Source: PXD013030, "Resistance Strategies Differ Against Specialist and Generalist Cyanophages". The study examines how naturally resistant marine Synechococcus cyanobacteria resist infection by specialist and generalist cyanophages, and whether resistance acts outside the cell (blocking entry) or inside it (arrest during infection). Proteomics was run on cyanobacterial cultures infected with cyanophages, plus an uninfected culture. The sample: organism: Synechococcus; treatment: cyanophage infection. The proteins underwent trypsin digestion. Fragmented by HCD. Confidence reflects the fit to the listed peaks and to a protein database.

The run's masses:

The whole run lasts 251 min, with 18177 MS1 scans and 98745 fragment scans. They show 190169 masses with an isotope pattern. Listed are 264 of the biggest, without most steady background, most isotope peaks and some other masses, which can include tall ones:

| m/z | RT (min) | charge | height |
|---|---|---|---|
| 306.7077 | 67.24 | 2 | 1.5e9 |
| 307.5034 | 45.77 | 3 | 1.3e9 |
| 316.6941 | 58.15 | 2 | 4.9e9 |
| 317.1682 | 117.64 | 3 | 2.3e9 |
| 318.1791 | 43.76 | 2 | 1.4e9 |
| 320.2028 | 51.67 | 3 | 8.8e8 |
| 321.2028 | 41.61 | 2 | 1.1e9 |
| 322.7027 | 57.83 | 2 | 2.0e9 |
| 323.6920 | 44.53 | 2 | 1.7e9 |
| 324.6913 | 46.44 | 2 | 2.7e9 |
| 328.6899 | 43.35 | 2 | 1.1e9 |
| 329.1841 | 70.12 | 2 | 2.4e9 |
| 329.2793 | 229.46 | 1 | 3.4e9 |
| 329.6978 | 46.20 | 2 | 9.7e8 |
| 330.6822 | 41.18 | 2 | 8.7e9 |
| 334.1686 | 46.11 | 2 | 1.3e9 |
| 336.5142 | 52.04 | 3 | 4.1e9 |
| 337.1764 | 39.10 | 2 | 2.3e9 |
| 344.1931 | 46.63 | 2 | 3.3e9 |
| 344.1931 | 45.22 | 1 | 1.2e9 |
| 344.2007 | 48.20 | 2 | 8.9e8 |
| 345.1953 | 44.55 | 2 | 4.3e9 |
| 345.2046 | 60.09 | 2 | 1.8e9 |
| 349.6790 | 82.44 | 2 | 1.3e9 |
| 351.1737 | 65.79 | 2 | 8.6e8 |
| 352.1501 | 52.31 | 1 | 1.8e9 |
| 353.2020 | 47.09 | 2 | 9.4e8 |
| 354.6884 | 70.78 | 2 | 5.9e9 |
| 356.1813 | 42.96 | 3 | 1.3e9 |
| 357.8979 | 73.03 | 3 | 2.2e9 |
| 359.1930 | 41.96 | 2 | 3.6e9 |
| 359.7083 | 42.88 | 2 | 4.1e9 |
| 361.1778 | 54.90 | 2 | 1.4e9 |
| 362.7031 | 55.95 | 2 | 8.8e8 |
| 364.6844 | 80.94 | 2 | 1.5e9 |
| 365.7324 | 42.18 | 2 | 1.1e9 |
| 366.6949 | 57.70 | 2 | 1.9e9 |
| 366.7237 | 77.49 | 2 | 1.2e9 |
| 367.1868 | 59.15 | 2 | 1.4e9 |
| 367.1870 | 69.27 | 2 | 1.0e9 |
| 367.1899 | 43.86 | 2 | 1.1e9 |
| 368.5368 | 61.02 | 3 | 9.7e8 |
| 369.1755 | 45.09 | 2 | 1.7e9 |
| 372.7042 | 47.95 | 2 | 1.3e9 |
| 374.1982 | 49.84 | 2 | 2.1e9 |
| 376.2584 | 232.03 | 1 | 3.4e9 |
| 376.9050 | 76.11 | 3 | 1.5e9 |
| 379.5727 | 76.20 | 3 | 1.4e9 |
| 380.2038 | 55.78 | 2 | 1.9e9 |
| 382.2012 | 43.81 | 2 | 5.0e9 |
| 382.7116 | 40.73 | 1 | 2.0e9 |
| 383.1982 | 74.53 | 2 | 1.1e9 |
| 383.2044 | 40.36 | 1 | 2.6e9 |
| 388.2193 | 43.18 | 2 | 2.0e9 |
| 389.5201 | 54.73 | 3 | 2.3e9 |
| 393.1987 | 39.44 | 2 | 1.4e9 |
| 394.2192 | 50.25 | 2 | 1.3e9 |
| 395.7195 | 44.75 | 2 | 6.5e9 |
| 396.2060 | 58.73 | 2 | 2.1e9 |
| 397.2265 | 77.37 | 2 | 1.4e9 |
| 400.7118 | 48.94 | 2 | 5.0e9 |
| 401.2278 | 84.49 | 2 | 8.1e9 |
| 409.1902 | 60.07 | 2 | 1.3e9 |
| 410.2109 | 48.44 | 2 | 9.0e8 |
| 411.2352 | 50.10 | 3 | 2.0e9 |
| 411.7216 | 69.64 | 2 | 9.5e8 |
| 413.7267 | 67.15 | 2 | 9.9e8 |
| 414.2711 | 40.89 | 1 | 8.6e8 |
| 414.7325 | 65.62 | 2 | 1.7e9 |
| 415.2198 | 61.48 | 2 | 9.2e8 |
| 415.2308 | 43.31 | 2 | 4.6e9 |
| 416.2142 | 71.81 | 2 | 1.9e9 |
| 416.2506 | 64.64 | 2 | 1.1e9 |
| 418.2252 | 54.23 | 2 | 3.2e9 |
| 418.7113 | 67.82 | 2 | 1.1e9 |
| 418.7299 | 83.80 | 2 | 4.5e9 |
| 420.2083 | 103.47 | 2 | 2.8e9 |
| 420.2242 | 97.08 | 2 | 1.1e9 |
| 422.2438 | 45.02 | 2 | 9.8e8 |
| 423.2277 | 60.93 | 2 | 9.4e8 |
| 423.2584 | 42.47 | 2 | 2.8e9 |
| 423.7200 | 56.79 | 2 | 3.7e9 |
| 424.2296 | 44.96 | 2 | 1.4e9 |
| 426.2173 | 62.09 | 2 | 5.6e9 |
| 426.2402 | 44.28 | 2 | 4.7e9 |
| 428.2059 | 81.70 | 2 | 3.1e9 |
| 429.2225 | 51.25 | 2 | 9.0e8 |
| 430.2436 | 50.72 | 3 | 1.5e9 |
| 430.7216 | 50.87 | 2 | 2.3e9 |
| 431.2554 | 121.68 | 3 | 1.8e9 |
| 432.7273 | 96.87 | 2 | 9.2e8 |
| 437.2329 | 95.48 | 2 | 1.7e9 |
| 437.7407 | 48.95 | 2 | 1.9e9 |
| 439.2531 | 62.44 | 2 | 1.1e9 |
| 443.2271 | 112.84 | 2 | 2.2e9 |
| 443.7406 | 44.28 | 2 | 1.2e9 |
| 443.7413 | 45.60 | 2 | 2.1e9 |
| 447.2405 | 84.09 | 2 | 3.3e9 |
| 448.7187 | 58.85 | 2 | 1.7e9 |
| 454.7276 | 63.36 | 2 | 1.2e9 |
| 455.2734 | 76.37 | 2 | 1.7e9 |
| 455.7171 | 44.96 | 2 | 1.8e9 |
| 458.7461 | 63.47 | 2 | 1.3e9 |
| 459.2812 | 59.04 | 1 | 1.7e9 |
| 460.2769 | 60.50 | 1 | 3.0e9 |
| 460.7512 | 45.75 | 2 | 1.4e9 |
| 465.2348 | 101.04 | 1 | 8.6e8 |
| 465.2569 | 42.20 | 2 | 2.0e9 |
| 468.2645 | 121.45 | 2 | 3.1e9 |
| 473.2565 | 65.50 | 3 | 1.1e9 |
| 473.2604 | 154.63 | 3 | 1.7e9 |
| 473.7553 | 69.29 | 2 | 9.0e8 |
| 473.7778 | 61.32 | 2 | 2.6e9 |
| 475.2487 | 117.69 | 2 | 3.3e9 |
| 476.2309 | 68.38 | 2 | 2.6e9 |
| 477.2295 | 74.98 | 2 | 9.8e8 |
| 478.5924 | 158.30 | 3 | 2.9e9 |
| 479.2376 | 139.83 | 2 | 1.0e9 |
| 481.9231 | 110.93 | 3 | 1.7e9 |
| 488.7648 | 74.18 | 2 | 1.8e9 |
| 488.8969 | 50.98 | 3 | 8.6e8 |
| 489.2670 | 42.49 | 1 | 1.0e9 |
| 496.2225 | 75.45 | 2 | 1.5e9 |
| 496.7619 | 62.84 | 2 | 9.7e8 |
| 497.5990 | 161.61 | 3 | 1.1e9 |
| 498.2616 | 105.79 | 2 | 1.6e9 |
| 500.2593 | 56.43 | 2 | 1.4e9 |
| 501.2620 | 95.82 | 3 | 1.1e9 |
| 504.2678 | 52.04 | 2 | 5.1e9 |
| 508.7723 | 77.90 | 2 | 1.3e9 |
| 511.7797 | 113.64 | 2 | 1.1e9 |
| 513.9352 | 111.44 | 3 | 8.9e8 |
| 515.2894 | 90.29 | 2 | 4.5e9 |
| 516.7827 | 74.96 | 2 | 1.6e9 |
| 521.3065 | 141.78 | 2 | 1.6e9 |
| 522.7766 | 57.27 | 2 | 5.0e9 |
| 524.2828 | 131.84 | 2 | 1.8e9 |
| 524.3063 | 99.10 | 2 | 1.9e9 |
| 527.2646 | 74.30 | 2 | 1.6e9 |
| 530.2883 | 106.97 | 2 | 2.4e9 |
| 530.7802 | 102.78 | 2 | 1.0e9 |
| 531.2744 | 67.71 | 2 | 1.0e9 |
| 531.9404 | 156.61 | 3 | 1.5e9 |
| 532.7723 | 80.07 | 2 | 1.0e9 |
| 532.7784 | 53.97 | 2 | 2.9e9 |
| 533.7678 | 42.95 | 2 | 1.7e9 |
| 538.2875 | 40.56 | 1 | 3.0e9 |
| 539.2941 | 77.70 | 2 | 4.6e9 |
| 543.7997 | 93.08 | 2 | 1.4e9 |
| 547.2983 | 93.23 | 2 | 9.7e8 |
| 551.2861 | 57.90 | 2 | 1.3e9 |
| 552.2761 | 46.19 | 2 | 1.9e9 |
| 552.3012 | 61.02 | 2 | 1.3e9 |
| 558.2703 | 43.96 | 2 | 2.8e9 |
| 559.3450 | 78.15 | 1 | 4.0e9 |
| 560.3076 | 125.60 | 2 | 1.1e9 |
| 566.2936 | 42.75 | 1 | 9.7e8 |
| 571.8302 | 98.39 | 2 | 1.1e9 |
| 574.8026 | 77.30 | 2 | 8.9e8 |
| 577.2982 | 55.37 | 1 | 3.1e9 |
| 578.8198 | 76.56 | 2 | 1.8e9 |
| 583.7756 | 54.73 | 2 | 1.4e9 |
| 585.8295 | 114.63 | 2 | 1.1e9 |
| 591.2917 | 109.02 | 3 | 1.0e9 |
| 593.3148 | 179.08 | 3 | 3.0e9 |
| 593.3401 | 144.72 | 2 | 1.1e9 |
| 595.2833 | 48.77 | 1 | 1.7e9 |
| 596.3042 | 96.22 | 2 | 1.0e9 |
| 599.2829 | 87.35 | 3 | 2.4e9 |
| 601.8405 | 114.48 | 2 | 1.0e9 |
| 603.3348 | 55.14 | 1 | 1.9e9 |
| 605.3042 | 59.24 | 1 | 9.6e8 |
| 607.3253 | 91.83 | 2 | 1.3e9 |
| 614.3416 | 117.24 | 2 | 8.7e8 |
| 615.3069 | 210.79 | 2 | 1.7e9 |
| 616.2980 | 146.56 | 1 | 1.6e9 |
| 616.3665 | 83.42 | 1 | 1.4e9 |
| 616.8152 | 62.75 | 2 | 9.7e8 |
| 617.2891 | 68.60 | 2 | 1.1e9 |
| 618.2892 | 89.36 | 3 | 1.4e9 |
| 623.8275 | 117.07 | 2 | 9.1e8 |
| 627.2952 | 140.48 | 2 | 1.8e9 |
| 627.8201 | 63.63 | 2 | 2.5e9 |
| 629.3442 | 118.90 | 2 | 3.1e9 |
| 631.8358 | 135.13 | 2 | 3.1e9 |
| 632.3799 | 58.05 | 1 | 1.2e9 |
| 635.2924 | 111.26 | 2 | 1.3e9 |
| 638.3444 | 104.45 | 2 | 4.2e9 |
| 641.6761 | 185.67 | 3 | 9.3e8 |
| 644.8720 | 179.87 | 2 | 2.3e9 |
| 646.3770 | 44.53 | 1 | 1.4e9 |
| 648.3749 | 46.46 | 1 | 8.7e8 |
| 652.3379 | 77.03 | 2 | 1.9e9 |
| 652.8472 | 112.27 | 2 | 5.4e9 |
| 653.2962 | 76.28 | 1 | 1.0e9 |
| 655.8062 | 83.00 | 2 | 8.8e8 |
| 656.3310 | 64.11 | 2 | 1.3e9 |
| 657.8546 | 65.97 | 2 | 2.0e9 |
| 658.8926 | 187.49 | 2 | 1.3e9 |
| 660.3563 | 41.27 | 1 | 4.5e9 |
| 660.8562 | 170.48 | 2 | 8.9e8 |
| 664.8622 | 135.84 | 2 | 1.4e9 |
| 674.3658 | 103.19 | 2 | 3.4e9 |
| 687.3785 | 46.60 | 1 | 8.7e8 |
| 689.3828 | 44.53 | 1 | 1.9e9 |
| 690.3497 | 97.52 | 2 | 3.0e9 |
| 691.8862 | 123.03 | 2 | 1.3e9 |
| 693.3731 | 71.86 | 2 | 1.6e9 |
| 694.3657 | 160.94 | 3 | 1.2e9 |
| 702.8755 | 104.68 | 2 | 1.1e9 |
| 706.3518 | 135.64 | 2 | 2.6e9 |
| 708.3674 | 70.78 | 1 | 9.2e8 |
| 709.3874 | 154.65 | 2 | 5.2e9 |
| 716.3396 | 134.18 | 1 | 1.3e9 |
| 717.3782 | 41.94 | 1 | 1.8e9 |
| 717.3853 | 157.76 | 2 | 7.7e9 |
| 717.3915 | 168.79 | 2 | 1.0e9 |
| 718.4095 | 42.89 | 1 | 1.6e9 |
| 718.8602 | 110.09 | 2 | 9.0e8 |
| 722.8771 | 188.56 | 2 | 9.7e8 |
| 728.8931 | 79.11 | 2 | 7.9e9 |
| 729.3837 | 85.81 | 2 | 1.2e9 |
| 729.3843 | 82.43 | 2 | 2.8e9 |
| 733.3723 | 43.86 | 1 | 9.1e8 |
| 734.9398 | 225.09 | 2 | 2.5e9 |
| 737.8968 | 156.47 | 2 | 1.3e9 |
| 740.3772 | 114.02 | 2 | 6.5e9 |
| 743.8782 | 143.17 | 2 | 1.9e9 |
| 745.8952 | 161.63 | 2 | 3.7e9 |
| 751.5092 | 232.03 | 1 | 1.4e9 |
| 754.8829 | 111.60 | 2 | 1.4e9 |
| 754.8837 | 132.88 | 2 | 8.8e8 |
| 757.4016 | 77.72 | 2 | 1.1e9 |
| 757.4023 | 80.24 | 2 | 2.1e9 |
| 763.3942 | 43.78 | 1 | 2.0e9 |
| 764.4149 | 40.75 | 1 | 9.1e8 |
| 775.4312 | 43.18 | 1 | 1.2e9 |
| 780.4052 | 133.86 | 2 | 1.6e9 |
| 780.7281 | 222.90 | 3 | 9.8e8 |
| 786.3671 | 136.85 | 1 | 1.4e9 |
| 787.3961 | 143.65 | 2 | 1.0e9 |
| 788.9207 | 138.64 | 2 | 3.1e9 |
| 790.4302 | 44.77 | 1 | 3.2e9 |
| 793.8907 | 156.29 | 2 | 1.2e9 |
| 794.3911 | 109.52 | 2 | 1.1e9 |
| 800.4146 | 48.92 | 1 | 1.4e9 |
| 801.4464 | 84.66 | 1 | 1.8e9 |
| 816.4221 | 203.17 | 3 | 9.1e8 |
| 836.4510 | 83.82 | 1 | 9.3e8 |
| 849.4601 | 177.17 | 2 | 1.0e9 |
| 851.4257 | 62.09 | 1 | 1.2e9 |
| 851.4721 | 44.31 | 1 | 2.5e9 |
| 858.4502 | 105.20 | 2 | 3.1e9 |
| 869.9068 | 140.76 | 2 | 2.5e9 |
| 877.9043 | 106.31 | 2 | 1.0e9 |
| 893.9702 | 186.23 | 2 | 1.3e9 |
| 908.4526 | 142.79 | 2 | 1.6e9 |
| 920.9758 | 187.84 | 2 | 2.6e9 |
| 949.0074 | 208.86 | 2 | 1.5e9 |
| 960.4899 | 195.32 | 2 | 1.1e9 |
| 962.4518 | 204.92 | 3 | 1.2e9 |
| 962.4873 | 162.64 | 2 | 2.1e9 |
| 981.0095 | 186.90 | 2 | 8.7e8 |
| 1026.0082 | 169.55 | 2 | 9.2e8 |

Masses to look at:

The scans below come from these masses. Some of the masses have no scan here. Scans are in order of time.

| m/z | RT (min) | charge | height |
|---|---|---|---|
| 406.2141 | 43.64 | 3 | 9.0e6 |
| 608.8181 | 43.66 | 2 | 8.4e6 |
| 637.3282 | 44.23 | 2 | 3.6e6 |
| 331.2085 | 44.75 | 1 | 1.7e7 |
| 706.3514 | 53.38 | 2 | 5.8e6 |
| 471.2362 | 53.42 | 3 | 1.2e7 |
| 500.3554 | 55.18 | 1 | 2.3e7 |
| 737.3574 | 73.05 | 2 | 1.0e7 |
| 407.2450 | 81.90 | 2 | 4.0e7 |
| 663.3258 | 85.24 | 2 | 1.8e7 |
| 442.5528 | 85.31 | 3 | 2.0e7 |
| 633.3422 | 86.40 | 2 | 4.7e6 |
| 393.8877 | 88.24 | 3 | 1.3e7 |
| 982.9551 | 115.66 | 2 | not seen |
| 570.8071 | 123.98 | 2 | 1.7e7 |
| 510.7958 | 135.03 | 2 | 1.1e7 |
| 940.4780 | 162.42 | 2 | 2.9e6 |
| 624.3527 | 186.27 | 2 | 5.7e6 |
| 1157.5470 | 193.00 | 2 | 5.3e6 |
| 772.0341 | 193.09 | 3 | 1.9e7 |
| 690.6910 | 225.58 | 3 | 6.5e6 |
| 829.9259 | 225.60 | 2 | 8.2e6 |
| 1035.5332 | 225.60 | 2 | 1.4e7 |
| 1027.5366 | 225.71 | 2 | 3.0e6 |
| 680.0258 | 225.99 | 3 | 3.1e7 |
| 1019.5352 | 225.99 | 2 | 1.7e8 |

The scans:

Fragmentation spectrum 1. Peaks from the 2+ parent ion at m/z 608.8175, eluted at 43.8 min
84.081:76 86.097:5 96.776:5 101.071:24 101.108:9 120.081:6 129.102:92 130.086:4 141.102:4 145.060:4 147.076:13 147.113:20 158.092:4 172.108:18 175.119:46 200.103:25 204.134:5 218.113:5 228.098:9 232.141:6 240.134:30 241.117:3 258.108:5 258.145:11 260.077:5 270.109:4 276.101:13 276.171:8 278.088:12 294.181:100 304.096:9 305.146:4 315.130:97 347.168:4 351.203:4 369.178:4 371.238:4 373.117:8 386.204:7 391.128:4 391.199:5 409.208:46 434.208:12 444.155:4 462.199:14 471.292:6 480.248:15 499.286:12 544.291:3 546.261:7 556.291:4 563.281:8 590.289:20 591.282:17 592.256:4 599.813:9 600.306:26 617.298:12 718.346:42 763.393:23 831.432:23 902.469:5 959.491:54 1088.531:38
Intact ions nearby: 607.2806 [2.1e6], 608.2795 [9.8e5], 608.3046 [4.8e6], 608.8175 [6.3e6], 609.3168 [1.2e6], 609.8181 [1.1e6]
Matched peaks: 175.119 y1+ +R, 546.261 y4+ +NQE, 617.298 y5+ +A, 718.346 y6+ +T, 831.432 y7+ +I, 902.469 y8+ +A, 959.491 y9+ +G, 480.248 y9++, 1088.531 y10+ +E, 258.145 b2+ +KE, 386.204 b4+ +GA, 499.286 b5+ +I, 158.092 y1-NH3+, 240.134 b2-H2O+, 241.117 b2-NH3+, 369.178 b4-NH3+, 101.108 a1+, 471.292 a5+, 599.813 p-H2O++, 600.306 p-NH3++, 258.108 int. EGA, 84.081 imm(K-NH3), 86.097 imm(L/I), 101.071 imm(Q)
Top hit: KEGAITANQER (very high)

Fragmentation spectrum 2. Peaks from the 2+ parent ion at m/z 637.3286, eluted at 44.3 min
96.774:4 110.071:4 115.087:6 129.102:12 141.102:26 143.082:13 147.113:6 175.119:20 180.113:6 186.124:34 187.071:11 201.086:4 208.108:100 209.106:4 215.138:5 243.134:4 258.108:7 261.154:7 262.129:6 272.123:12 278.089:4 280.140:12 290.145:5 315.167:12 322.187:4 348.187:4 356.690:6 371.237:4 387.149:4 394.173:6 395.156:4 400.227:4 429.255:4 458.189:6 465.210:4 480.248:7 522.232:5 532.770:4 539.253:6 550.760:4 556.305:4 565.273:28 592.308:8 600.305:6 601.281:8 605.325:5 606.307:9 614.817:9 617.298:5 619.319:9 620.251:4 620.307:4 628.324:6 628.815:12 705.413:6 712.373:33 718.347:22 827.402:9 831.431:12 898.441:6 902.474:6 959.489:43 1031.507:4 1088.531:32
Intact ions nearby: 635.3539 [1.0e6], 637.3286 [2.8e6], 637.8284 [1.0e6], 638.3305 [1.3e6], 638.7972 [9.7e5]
Relative to scan 1, this peptide measures about 57.02 Da heavier. The peaks in common include scan 1's y1+, y5+, y6+, y7+, y8+, y9+, y9++ and y10+. Moved by the same mass: scan 1's b2+ to 315.167, b5+ to 556.305.
Matched peaks: 175.119 y1+ +R, 617.298 y5+, 718.347 y6+ +T, 831.431 y7+ +I, 902.474 y8+ +A, 959.489 y9+ +G, 480.248 y9++, 1088.531 y10+ +E, 315.167 b2+ +K[Carbamidomethyl]E, 556.305 b5+ +GAI, 628.324 p-H2O++, 628.815 p-NH3++, 258.108 int. EGA
Top hit: K[Carbamidomethyl]EGAITANQER (low); [Carbamidomethyl]-KEGAITANQER (very low)

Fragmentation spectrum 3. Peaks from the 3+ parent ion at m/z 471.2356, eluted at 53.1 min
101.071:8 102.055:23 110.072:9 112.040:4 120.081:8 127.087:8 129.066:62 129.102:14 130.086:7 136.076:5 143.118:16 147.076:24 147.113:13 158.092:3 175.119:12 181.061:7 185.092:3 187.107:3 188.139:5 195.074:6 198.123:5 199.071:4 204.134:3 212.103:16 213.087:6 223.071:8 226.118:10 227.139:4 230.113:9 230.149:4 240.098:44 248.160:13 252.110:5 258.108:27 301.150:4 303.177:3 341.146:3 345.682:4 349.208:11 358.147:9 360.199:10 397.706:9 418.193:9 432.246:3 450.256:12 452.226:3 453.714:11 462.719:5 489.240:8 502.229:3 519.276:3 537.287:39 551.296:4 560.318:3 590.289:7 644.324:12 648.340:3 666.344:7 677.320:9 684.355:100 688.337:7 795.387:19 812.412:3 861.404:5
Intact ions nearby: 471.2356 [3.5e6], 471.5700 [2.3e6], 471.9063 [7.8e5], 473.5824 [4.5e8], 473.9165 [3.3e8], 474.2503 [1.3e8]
Matched peaks: 175.119 y1+ +R, 303.177 y2+ +Q, 360.199 y3+ +G, 489.240 y4+ +E, 590.289 y5+ +T, 677.320 y6+ +S, 861.404 y8+ +PS, 187.107 b2+ +VS, 551.296 b5+ +IHN, 648.340 b6+ +P, 158.092 y1-NH3+, 101.071 imm(Q), 102.055 imm(E), 110.072 imm(H)
Top hit: VSIHNPSSTEGQR (high)

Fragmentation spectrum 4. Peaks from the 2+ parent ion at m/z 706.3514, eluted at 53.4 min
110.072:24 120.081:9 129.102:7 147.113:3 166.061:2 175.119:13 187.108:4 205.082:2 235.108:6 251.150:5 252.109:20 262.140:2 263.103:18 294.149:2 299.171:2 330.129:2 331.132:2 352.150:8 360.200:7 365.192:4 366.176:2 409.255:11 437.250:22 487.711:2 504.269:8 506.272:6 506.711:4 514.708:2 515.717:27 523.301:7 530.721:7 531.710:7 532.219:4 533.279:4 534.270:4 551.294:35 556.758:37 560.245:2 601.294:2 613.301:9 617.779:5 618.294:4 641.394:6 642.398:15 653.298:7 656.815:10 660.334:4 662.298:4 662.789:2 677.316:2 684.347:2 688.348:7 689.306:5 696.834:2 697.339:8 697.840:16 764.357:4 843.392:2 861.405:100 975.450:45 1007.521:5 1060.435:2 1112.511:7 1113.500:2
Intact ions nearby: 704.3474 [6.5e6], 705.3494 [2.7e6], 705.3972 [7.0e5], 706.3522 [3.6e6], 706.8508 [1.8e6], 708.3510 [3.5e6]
Same neutral mass as scan 3, at another charge and at about the same time. The peaks in common include scan 3's b2+, b5+, y1+, y3+, y6+ and y8+.
Matched peaks: 175.119 y1+ +R, 360.200 y3+ +GQ, 677.316 y6+ +STE, 764.357 y7+ +S, 861.405 y8+ +P, 975.450 y9+ +N, 1112.511 y10+ +H, 556.758 y10++, 613.301 y11++ +I, 656.815 y12++ +S, 187.108 b2+ +VS, 437.250 b4+ +IH, 551.294 b5+ +N, 843.392 y8-H2O+, 533.279 b5-H2O+, 534.270 b5-NH3+, 409.255 a4+, 523.301 a5+, 697.339 p-H2O++, 697.840 p-NH3++, 251.150 int. IH, 252.109 int. HN, 365.192 int. IHN, 110.072 imm(H)
Top hit: VSIHNPSSTEGQR (very high)

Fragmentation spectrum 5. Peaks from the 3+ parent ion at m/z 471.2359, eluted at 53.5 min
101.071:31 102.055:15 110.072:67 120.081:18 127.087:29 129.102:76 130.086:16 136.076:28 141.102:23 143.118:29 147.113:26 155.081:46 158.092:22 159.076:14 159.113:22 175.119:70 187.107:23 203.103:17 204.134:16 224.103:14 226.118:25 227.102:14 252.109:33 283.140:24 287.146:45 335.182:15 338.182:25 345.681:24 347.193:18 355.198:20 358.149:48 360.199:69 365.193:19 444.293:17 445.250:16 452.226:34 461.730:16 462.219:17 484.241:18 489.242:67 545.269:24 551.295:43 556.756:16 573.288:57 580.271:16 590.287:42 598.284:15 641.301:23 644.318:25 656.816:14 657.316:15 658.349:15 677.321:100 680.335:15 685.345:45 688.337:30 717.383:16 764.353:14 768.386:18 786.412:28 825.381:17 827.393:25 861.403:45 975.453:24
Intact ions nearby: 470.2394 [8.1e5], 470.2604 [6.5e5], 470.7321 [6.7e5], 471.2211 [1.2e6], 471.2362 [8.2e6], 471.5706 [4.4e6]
Same precursor as scan 3 and at about the same time. Shared peaks include that scan's b2+, b5+, y1+, y3+, y4+, y5+, y6+ and y8+.
Matched peaks: 175.119 y1+ +R, 360.199 y3+ +GQ, 489.242 y4+ +E, 590.287 y5+ +T, 677.321 y6+ +S, 764.353 y7+ +S, 861.403 y8+ +P, 975.453 y9+ +N, 556.756 y10++ +H, 656.816 y12++ +SI, 187.107 b2+ +VS, 551.295 b5+ +IHN, 158.092 y1-NH3+, 159.113 a2+, 338.182 int. SIH, 365.193 int. IHN, 452.226 int. SIHN, 101.071 imm(Q), 102.055 imm(E), 110.072 imm(H), 657.316 y12++ isotope
Top hit: VSIHNPSSTEGQR (very high)

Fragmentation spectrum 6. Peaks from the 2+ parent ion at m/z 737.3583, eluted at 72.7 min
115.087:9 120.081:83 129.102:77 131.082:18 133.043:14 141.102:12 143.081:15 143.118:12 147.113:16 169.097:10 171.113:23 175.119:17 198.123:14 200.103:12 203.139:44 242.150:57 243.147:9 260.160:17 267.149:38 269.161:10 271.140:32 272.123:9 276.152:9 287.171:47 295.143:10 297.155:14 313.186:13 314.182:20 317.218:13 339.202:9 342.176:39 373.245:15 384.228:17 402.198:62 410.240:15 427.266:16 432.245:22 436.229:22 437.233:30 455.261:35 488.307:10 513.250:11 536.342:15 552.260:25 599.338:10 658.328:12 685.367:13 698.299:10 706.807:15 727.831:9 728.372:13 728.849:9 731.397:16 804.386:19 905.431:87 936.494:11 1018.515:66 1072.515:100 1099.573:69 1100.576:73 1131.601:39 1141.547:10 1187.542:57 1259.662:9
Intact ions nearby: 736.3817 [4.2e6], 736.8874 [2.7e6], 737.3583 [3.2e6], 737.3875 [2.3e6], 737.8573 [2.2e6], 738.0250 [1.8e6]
Matched peaks: 147.113 y1+ +K, 276.152 y2+ +E, 488.307 y4+ +LV, 731.397 y7+ +GAD, 1072.515 y10+ +PED, 1187.542 y11+ +D, 658.328 y12++ +K, 287.171 b2+ +[Carbamidomethyl]-TK, 402.198 b3+ +D, 129.102 y1-H2O+, 269.161 b2-H2O+, 131.082 a1+, 728.849 p-NH3++
Top hit: [Carbamidomethyl]-TKDPEDGADLVEK (moderate); TK[Carbamidomethyl]DPEDGADLVEK (very low)

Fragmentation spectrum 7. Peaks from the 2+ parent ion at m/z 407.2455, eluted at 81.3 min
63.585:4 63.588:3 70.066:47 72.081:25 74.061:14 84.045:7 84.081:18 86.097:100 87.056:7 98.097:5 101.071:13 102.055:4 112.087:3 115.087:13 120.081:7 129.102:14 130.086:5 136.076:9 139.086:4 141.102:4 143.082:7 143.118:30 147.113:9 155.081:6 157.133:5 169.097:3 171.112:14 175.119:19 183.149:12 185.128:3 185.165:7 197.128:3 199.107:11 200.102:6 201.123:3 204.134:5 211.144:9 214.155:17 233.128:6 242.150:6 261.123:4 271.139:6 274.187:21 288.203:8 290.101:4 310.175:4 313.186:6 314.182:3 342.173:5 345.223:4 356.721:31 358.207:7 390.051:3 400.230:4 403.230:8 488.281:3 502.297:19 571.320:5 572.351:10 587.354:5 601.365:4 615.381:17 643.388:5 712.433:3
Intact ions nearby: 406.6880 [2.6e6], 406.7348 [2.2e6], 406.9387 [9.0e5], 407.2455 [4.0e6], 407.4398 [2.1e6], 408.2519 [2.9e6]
Matched peaks: 175.119 y1+ +R, 274.187 y2+ +V, 403.230 y3+ +E, 502.297 y4+ +V, 615.381 y5+ +L, 712.433 y6+ +P, 356.721 y6++, 199.107 b2+ +TP, 74.061 a1+, 171.112 a2+, 183.149 int. PL-CO, 211.144 int. PL, 70.066 imm(P), 72.081 imm(V), 84.045 imm(E-H2O), 86.097 imm(L/I), 102.055 imm(E), 112.087 imm(R-NH3)
Top hit: TPLVEVR (very high)

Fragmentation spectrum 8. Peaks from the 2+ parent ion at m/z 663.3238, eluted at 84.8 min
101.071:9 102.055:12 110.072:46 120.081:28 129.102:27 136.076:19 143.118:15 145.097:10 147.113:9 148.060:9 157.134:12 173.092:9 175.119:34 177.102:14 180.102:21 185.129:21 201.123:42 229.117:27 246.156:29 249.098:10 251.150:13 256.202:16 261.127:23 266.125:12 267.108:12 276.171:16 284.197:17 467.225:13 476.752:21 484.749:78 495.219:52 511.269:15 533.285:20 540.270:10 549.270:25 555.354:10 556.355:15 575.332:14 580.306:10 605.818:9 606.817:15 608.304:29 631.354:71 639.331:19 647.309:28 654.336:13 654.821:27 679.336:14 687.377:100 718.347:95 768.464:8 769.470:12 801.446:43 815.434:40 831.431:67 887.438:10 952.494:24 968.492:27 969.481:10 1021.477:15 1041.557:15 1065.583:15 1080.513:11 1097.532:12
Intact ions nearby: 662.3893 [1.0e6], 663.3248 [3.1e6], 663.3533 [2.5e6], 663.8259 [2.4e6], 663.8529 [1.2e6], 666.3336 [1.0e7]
Matched peaks: 175.119 y1+ +R, 246.156 y2+ +A, 647.309 y6+, 718.347 y7+ +A, 831.431 y8+ +L, 968.492 y9+ +H, 484.749 y9++, 1097.532 y10+ +E, 549.270 y10++, 605.818 y11++ +I, 229.117 b2+ +DI, 495.219 b4+ +EH, 608.304 b5+ +L, 679.336 b6+ +A, 540.270 y10-H2O++, 467.225 b9-H2O++, 201.123 a2+, 580.306 a5+, 157.134 int. LA-CO, 185.129 int. LA, 249.098 int. EH-H2O, 251.150 int. HL, 267.108 int. EH, 102.055 imm(E), 110.072 imm(H)
Top hit: DIEHLANTGEAR (very high)

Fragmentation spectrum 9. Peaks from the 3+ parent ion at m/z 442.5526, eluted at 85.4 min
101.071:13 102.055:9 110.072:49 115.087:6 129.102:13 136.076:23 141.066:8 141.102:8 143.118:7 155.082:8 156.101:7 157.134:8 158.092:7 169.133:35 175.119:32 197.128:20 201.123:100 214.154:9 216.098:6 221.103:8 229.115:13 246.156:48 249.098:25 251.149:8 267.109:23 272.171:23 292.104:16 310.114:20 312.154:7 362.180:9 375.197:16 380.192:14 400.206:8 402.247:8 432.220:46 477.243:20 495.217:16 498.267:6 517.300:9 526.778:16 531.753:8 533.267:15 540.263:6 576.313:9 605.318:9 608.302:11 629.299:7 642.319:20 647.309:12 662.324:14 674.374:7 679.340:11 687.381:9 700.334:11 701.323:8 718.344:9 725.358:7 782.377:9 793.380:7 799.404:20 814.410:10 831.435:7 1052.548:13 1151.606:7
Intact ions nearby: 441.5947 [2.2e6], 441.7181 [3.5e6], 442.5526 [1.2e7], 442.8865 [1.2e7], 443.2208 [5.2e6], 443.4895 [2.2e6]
Same neutral mass as scan 8, at another charge. The peaks in common include scan 8's b4+, b5+, b6+, y1+, y2+, y6+, y7+ and y8+.
Matched peaks: 175.119 y1+ +R, 246.156 y2+ +A, 375.197 y3+ +E, 432.220 y4+ +G, 533.267 y5+ +T, 647.309 y6+ +N, 718.344 y7+ +A, 831.435 y8+ +L, 229.115 b2+ +DI, 495.217 b4+ +EH, 608.302 b5+ +L, 679.340 b6+ +A, 793.380 b7+ +N, 158.092 y1-NH3+, 629.299 y6-H2O+, 700.334 y7-H2O+, 701.323 y7-NH3+, 814.410 y8-NH3+, 540.263 y10-H2O++, 201.123 a2+, 216.098 int. NT, 249.098 int. EH-H2O, 251.149 int. HL, 267.109 int. EH, 362.180 int. IEH-H2O, 380.192 int. IEH, 102.055 imm(E), 110.072 imm(H)
Top hit: DIEHLANTGEAR (very high)

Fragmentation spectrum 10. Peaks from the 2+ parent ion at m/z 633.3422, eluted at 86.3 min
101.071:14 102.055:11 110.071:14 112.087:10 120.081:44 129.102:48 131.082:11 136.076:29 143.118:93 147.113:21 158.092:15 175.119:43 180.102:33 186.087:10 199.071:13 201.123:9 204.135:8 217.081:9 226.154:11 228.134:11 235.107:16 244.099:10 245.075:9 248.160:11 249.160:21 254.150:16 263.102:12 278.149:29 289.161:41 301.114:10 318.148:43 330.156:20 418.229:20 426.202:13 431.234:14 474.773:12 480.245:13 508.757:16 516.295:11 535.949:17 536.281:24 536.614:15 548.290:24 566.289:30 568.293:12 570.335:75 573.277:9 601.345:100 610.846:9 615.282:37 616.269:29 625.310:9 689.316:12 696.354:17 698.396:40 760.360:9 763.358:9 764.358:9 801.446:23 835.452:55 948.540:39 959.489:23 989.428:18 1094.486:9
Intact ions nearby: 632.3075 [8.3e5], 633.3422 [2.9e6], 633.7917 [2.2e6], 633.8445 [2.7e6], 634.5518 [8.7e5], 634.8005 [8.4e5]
Matched peaks: 175.119 y1+ +R, 570.335 y6+, 698.396 y7+ +Q, 835.452 y8+ +H, 418.229 y8++, 948.540 y9+ +I, 474.773 y9++, 548.290 y10++ +M[Oxidation], 318.148 b2+ +[Carbamidomethyl]-IM[Oxidation], 431.234 b3+ +I, 568.293 b4+ +H, 696.354 b5+ +Q, 158.092 y1-NH3+, 516.295 y10-CH4SO++, 254.150 b2-CH4SO+, 143.118 a1+, 601.345 p-CH4SO++, 186.087 int. GGA, 228.134 int. LGG, 101.071 imm(Q), 110.071 imm(H), 112.087 imm(R-NH3)
Top hit: [Carbamidomethyl]-IM[Oxidation]IHQPLGGAR (high)

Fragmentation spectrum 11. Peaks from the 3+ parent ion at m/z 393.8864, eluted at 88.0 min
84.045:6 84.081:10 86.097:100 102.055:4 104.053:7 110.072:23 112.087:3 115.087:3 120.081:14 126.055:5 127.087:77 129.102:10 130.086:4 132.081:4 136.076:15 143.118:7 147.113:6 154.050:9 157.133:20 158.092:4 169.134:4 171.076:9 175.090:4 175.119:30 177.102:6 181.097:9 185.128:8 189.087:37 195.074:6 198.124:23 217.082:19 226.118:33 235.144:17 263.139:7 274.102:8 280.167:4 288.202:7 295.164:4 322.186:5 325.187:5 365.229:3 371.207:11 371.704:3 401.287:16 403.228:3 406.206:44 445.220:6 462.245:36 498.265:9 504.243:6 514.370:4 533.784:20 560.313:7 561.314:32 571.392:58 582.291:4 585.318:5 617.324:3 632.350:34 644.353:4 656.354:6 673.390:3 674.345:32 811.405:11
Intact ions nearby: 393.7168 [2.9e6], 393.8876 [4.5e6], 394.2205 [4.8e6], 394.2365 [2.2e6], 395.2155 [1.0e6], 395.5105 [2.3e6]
Matched peaks: 175.119 y1+ +R, 504.243 y4+ +EAE, 617.324 y5+ +I, 674.345 y6+ +G, 811.405 y7+ +H, 406.206 y7++, 498.265 y9++ +AI, 533.784 y10++ +A, 185.128 b2+ +LA, 403.228 b8++, 158.092 y1-NH3+, 157.133 a2+, 322.186 int. AIH, 84.045 imm(E-H2O), 86.097 imm(L/I), 102.055 imm(E), 110.072 imm(H), 112.087 imm(R-NH3)
Top hit: LAAIHGIEAER (very high)

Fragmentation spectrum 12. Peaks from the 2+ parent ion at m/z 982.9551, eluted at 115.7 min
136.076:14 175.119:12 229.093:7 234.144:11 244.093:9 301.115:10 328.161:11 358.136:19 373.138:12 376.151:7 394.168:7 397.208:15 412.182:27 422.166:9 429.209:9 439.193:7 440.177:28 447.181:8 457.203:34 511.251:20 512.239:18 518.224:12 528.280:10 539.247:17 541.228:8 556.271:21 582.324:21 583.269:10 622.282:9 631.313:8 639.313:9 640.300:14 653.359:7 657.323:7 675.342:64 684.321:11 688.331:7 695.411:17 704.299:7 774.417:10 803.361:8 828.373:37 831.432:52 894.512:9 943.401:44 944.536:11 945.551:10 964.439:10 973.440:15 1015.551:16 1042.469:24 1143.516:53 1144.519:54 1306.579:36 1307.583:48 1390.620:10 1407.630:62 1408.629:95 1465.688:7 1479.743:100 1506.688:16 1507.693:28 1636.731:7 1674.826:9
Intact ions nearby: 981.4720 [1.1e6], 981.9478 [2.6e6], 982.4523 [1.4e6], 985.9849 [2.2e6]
Matched peaks: no ion series assigned
Top hit: none found

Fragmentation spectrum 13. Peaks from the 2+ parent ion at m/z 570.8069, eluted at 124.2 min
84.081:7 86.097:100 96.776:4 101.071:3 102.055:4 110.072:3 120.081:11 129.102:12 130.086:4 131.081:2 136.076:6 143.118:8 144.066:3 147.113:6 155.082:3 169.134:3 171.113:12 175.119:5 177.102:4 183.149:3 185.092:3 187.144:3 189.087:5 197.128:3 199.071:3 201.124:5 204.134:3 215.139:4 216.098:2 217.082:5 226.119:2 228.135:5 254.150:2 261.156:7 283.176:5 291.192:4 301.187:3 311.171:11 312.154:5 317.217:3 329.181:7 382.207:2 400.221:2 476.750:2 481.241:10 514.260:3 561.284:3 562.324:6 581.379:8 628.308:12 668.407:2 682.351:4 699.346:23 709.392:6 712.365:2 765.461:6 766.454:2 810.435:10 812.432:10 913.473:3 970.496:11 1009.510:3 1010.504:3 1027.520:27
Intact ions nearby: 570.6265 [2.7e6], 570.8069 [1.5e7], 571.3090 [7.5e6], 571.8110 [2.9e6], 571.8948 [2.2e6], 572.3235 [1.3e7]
Matched peaks: 147.113 y1+ +K, 261.156 y2+ +N, 481.241 y4+ +GY, 628.308 y5+ +F, 699.346 y6+ +A, 812.432 y7+ +I, 913.473 y8+ +T, 970.496 y9+ +G, 1027.520 y10+ +G, 514.260 y10++, 171.113 b2+ +IG, 228.135 b3+ +G, 329.181 b4+ +T, 129.102 y1-H2O+, 130.086 y1-NH3+, 476.750 y9-H2O++, 1009.510 y10-H2O+, 311.171 b4-H2O+, 143.118 a2+, 301.187 a4+, 187.144 int. TI-CO, 197.128 int. TI-H2O, 215.139 int. TI, 216.098 int. GGT, 84.081 imm(K-NH3), 86.097 imm(L/I), 120.081 imm(F), 136.076 imm(Y)
Top hit: IGGTIAFGYNK (very high)

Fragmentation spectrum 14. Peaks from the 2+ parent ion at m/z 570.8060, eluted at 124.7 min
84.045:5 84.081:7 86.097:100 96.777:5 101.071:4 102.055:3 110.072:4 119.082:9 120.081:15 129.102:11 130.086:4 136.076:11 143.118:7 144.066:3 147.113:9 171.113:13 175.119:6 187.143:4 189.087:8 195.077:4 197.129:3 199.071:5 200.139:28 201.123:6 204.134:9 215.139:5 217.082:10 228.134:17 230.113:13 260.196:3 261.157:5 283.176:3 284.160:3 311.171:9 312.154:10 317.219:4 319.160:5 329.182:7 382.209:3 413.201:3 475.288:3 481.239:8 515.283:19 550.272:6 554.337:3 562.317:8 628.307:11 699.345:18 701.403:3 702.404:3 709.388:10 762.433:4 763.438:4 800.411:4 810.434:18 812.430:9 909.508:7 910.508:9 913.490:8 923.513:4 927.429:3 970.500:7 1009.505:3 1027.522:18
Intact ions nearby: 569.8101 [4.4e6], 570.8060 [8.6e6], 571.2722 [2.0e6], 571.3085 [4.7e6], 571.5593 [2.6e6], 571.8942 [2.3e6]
Same precursor as scan 13 and at about the same time. Recurring here: that scan's y1+, y2+, y4+, y5+, y6+, y7+, y9+ and y10+.
Matched peaks: 147.113 y1+ +K, 261.157 y2+ +N, 481.239 y4+ +GY, 628.307 y5+ +F, 699.345 y6+ +A, 812.430 y7+ +I, 970.500 y9+ +GT, 1027.522 y10+ +G, 171.113 b2+ +IG, 228.134 b3+ +G, 329.182 b4+ +T, 129.102 y1-H2O+, 130.086 y1-NH3+, 1009.505 y10-H2O+, 311.171 b4-H2O+, 143.118 a2+, 200.139 a3+, 187.143 int. TI-CO, 197.129 int. TI-H2O, 215.139 int. TI, 84.081 imm(K-NH3), 86.097 imm(L/I), 120.081 imm(F), 136.076 imm(Y)
Top hit: IGGTIAFGYNK (very high)

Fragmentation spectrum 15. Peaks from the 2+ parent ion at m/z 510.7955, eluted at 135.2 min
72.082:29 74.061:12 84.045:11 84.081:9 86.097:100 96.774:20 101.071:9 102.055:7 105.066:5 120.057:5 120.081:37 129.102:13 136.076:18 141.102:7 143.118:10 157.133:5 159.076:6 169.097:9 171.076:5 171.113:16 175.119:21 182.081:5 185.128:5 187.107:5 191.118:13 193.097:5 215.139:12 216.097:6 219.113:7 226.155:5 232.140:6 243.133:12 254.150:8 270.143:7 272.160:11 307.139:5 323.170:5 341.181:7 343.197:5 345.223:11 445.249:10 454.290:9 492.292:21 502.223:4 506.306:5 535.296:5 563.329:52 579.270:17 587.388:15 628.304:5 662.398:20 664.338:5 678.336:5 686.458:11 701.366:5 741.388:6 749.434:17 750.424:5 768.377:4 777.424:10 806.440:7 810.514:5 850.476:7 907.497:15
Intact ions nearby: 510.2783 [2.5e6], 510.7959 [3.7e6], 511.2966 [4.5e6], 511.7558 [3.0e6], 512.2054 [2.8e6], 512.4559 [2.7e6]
Matched peaks: 175.119 y1+ +R, 232.140 y2+ +G, 345.223 y3+ +L, 492.292 y4+ +F, 563.329 y5+ +A, 662.398 y6+ +V, 749.434 y7+ +S, 850.476 y8+ +T, 907.497 y9+ +G, 171.113 b2+ +LG, 272.160 b3+ +T, 445.249 y9-H2O++, 254.150 b3-H2O+, 341.181 b4-H2O+, 143.118 a2+, 159.076 int. GT, 169.097 int. SV-H2O, 187.107 int. SV, 191.118 int. AF-CO, 219.113 int. AF, 72.082 imm(V), 74.061 imm(T), 86.097 imm(L/I), 120.081 imm(F)
Top hit: LGTSVAFLGR (very high)

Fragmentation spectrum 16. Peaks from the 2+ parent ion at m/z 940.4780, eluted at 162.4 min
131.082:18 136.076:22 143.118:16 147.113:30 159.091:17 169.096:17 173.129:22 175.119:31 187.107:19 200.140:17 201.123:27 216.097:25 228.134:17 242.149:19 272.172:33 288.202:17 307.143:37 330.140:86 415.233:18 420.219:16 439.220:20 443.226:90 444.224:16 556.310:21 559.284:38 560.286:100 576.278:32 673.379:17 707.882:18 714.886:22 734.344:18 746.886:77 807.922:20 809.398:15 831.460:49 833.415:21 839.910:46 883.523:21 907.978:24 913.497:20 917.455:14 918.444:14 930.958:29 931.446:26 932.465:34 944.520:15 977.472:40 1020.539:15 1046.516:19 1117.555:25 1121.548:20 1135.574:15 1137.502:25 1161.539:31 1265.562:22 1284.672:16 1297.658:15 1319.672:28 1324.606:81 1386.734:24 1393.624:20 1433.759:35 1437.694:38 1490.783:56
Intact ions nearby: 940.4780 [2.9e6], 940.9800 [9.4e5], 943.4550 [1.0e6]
Matched peaks: 147.113 y1+ +K, 307.143 y2+ +C[Carbamidomethyl], 560.286 y5+ +PGV, 673.379 y6+ +L, 883.523 y8+ +PL, 1135.574 y10+ +DH, 746.886 y13++ +PLM[Oxidation], 839.910 y15++ +AD, 201.123 b2+ +SL, 1319.672 b12+, 714.886 y13-CH4SO++, 807.922 y15-CH4SO++, 173.129 a2+, 907.978 p-CH4SO++, 930.958 p-H2O++, 931.446 p-NH3++
Top hit: SLADPLM[Oxidation]DHPLLPGVC[Carbamidomethyl]K via the M+1 peak (very high)

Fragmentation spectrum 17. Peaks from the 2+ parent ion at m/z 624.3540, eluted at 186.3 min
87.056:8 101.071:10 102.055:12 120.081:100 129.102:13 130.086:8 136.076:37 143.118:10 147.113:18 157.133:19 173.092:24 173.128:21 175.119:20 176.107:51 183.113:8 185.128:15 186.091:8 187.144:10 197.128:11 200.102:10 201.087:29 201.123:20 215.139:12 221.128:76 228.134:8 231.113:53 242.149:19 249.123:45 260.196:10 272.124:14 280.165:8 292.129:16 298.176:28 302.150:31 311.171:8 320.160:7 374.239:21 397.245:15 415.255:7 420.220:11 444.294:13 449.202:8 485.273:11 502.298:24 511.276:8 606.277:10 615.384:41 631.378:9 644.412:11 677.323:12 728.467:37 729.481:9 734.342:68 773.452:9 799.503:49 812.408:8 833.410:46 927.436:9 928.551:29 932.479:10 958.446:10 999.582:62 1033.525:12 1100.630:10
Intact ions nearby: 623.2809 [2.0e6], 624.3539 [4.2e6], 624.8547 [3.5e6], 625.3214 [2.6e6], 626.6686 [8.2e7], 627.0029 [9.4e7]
Matched peaks: 147.113 y1+ +K, 260.196 y2+ +L, 374.239 y3+ +N, 502.298 y4+ +Q, 615.384 y5+ +L, 728.467 y6+ +L, 799.503 y7+ +A, 928.551 y8+ +E, 999.582 y9+ +A, 1100.630 y10+ +T, 249.123 b2+ +FT, 320.160 b3+ +A, 449.202 b4+ +E, 129.102 y1-H2O+, 130.086 y1-NH3+, 485.273 y4-NH3+, 231.113 b2-H2O+, 302.150 b3-H2O+, 221.128 a2+, 157.133 int. AL-CO, 173.092 int. TA, 185.128 int. AL, 201.087 int. AE, 228.134 int. NL, 242.149 int. LQ, 272.124 int. AEA, 87.056 imm(N), 101.071 imm(Q), 102.055 imm(E), 120.081 imm(F)
Top hit: FTAEALLQNLK (very high)

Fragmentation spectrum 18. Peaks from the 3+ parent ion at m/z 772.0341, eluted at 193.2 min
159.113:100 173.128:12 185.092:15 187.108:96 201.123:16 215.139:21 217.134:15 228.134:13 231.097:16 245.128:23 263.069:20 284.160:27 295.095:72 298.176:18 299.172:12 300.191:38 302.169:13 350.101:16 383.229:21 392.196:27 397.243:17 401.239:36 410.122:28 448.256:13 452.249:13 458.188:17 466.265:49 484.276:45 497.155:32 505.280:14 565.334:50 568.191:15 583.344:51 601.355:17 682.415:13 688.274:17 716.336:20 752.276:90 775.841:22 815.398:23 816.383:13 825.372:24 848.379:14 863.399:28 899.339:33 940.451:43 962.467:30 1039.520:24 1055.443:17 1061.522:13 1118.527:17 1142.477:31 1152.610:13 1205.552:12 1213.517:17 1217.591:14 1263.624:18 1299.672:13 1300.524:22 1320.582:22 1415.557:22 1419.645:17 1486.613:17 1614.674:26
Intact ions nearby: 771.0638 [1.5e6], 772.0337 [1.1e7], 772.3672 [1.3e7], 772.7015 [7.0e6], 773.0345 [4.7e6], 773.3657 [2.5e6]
Matched peaks: 295.095 y2+ +M[Oxidation]E, 410.122 y3+ +D, 497.155 y4+ +S, 568.191 y5+ +A, 752.276 y7+ +PS, 899.339 y8+ +F, 1055.443 y9+ +R, 1142.477 y10+ +S, 1213.517 y11+ +A, 1486.613 y14+ +ADS, 1614.674 y16+ +GA, 187.108 b2+ +SV, 300.191 b3+ +I, 401.239 b4+ +T, 601.355 b6+ +TV, 231.097 y2-CH4SO+, 688.274 y7-CH4SO+, 383.229 b4-H2O+, 484.276 b5-H2O+, 583.344 b6-H2O+, 682.415 b7-H2O+, 159.113 a2+, 173.128 int. TV-CO, 185.092 int. PS, 201.123 int. TV, 215.139 int. IT, 217.134 int. FP-CO, 228.134 int. VGA, 245.128 int. FP, 263.069 int. DM[Oxidation], 284.160 int. TTV-H2O, 299.172 int. VGAA, 302.169 int. TTV, 350.101 int. SDM[Oxidation], 458.188 int. PSASD
Top hit: SVITTVVGAADSASRFPSASDM[Oxidation]E (very high)

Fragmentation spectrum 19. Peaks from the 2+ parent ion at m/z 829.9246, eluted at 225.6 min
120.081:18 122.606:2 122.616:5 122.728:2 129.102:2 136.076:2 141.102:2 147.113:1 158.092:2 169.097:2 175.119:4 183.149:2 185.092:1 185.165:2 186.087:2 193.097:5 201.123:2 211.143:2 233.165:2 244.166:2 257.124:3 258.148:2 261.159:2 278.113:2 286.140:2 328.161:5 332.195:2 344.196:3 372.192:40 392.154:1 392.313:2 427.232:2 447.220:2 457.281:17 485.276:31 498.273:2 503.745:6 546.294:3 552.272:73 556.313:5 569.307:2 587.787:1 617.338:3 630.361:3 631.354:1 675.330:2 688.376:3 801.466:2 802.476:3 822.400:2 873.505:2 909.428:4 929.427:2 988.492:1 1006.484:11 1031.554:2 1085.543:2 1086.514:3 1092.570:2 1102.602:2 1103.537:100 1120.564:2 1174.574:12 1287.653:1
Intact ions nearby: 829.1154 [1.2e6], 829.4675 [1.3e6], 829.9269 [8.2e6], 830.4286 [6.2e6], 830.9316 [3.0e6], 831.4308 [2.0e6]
Matched peaks: 175.119 y1+ +R, 546.294 y4+ +ELE, 675.330 y5+ +E, 822.400 y6+ +F, 909.428 y7+ +S, 1006.484 y8+ +P, 503.745 y8++, 1103.537 y9+ +P, 552.272 y9++, 1174.574 y10+ +A, 587.787 y10++, 1287.653 y11+ +L, 372.192 b3+ +[Gln->pyro-Glu]-QIF, 485.276 b4+ +L, 556.313 b5+ +A, 158.092 y1-NH3+, 1086.514 y9-NH3+, 344.196 a3+, 457.281 a4+, 141.102 int. AP-CO, 169.097 int. AP, 185.092 int. PS, 233.165 int. IF-CO, 261.159 int. IF, 332.195 int. FLA, 120.081 imm(F)
Top hit: [Gln->pyro-Glu]-QIFLAPPSFEELER (very high)

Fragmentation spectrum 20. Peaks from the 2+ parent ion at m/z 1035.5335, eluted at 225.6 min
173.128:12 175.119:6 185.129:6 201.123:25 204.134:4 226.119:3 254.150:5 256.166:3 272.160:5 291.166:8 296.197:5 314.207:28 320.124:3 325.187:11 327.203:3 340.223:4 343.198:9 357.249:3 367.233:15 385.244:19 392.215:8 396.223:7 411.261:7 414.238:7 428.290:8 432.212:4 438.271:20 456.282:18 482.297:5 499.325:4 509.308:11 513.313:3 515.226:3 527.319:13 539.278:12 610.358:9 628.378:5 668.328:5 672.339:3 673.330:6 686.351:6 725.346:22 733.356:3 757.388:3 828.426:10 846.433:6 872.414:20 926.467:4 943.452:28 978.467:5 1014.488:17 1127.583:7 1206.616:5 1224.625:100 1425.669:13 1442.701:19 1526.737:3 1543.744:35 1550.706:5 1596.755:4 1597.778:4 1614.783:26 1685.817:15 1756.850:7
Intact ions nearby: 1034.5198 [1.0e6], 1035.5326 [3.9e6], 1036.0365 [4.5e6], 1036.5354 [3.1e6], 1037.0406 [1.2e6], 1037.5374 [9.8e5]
Matched peaks: 204.134 y2+ +GK, 291.166 y3+ +S, 392.215 y4+ +T, 539.278 y5+ +F, 668.328 y6+ +E, 725.346 y7+ +G, 872.414 y8+ +F, 943.452 y9+ +A, 1014.488 y10+ +A, 1127.583 y11+ +L, 1224.625 y12+ +P, 1442.701 y13+ +W[Dioxidation], 1543.744 y14+ +T, 1614.783 y15+ +A, 1685.817 y16+ +A, 1756.850 y17+ +A, 201.123 b2+ +SL, 314.207 b3+ +L, 385.244 b4+ +A, 456.282 b5+ +A, 527.319 b6+ +A, 846.433 b8+ +TW[Dioxidation], 1206.616 y12-H2O+, 1425.669 y13-NH3+, 926.467 y18-H2O++, 296.197 b3-H2O+, 367.233 b4-H2O+, 438.271 b5-H2O+, 509.308 b6-H2O+, 610.358 b7-H2O+, 828.426 b8-H2O+, 173.128 a2+, 357.249 a4+, 428.290 a5+, 499.325 a6+, 185.129 int. LA, 256.166 int. LAA, 320.124 int. TW[Dioxidation], 327.203 int. LAAA
Top hit: SLLAAATW[Dioxidation]PLAAFGEFTSGK (high)

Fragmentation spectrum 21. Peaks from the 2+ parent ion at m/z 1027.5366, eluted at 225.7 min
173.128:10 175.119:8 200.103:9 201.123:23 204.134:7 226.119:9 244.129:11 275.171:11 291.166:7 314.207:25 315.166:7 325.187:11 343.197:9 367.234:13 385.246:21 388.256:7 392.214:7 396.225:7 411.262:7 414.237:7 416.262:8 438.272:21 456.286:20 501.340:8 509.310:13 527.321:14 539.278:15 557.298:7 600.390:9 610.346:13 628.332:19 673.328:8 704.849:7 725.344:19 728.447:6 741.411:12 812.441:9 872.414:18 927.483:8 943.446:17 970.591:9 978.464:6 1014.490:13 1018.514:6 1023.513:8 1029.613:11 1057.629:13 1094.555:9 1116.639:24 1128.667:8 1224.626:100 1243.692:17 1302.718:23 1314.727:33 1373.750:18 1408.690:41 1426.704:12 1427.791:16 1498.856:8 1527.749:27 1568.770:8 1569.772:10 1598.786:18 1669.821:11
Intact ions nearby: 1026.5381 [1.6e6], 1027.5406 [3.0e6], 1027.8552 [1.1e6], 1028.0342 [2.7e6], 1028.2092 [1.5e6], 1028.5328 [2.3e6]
Against scan 20, this peptide measures about 15.99 Da lighter. Recurring here: that scan's y3+, y4+, y5+, y7+, y8+, y9+, y10+ and y12+. Shifted by that mass: scan 20's y13+ to 1426.704, y14+ to 1527.749, y15+ to 1598.786, y16+ to 1669.821.
Matched peaks: 204.134 y2+ +GK, 291.166 y3+ +S, 392.214 y4+ +T, 539.278 y5+ +F, 725.344 y7+ +GE, 872.414 y8+ +F, 943.446 y9+ +A, 1014.490 y10+ +A, 1224.626 y12+ +PL, 1426.704 y13+ +W[Oxidation], 1527.749 y14+ +T, 1598.786 y15+ +A, 1669.821 y16+ +A, 201.123 b2+ +SL, 314.207 b3+ +L, 385.246 b4+ +A, 456.286 b5+ +A, 527.321 b6+ +A, 1408.690 y13-H2O+, 704.849 y13-H2O++, 367.234 b4-H2O+, 438.272 b5-H2O+, 509.310 b6-H2O+, 173.128 a2+, 226.119 int. AAT-H2O, 244.129 int. AAT, 315.166 int. AAAT
Top hit: SLLAAATW[Oxidation]PLAAFGEFTSGK (high)

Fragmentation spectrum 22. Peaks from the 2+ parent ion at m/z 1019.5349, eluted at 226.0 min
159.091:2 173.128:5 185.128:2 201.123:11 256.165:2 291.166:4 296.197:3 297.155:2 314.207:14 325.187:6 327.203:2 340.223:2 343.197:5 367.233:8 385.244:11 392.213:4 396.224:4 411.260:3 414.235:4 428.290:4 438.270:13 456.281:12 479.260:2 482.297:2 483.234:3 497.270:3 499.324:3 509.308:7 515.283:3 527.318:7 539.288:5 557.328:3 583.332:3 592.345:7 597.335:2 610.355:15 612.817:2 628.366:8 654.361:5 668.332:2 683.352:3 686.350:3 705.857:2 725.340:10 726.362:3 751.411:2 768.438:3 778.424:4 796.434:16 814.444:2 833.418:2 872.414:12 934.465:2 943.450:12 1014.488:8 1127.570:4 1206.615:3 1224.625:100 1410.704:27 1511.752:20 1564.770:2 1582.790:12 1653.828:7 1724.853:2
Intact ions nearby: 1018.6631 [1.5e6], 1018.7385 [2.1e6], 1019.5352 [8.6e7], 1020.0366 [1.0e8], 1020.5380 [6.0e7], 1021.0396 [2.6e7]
Compared with scan 21, the neutral mass is about 16.00 Da lighter. Shared peaks include scan 21's b6+, y3+, y4+, y7+, y8+, y9+, y10+ and y12+. Shifted by that mass: that scan's y13+ to 1410.704, y14+ to 1511.752, y15+ to 1582.790, y16+ to 1653.828.
Matched peaks: 291.166 y3+ +SGK, 392.213 y4+ +T, 725.340 y7+ +GEF, 872.414 y8+ +F, 943.450 y9+ +A, 1014.488 y10+ +A, 1127.570 y11+ +L, 1224.625 y12+ +P, 612.817 y12++, 1410.704 y13+ +W, 705.857 y13++, 1511.752 y14+ +T, 1582.790 y15+ +A, 1653.828 y16+ +A, 1724.853 y17+ +A, 201.123 b2+ +SL, 314.207 b3+ +L, 385.244 b4+ +A, 456.281 b5+ +A, 527.318 b6+ +A, 628.366 b7+ +T, 814.444 b8+ +W, 1206.615 y12-H2O+, 1564.770 y15-H2O+, 296.197 b3-H2O+, 367.233 b4-H2O+, 438.270 b5-H2O+, 509.308 b6-H2O+, 610.355 b7-H2O+, 796.434 b8-H2O+, 173.128 a2+, 428.290 a5+, 499.324 a6+, 185.128 int. LA, 256.165 int. LAA, 327.203 int. LAAA, 159.091 imm(W)
Top hit: SLLAAATWPLAAFGEFTSGK (very high)

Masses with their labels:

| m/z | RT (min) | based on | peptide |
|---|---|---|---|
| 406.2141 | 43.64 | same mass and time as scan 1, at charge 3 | KEGAITANQER |
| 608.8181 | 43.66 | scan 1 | KEGAITANQER |
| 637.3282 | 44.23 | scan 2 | K[Carbamidomethyl]EGAITANQER (site uncertain) |
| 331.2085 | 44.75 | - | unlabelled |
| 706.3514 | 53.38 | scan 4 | VSIHNPSSTEGQR |
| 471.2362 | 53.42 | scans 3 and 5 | VSIHNPSSTEGQR |
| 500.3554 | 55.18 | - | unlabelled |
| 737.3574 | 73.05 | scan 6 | [Carbamidomethyl]-TKDPEDGADLVEK (site uncertain) |
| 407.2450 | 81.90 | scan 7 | TPLVEVR |
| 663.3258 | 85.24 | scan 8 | DIEHLANTGEAR |
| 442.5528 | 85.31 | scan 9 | DIEHLANTGEAR |
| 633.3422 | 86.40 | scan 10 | [Carbamidomethyl]-IM[Oxidation]IHQPLGGAR |
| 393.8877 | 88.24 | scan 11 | LAAIHGIEAER |
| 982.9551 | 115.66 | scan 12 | unlabelled |
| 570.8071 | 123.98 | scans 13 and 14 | IGGTIAFGYNK |
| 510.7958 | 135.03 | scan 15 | LGTSVAFLGR |
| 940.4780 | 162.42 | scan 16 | SLADPLM[Oxidation]DHPLLPGVC[Carbamidomethyl]K via the M+1 peak |
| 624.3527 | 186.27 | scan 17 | FTAEALLQNLK |
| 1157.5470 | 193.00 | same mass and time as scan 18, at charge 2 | SVITTVVGAADSASRFPSASDM[Oxidation]E |
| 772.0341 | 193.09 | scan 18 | SVITTVVGAADSASRFPSASDM[Oxidation]E |
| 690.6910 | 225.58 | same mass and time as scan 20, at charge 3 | SLLAAATW[Dioxidation]PLAAFGEFTSGK |
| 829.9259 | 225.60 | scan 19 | [Gln->pyro-Glu]-QIFLAPPSFEELER |
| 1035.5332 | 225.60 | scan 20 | SLLAAATW[Dioxidation]PLAAFGEFTSGK |
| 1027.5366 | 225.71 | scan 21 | SLLAAATW[Oxidation]PLAAFGEFTSGK |
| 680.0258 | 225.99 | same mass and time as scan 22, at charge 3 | SLLAAATWPLAAFGEFTSGK |
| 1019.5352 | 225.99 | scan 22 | SLLAAATWPLAAFGEFTSGK |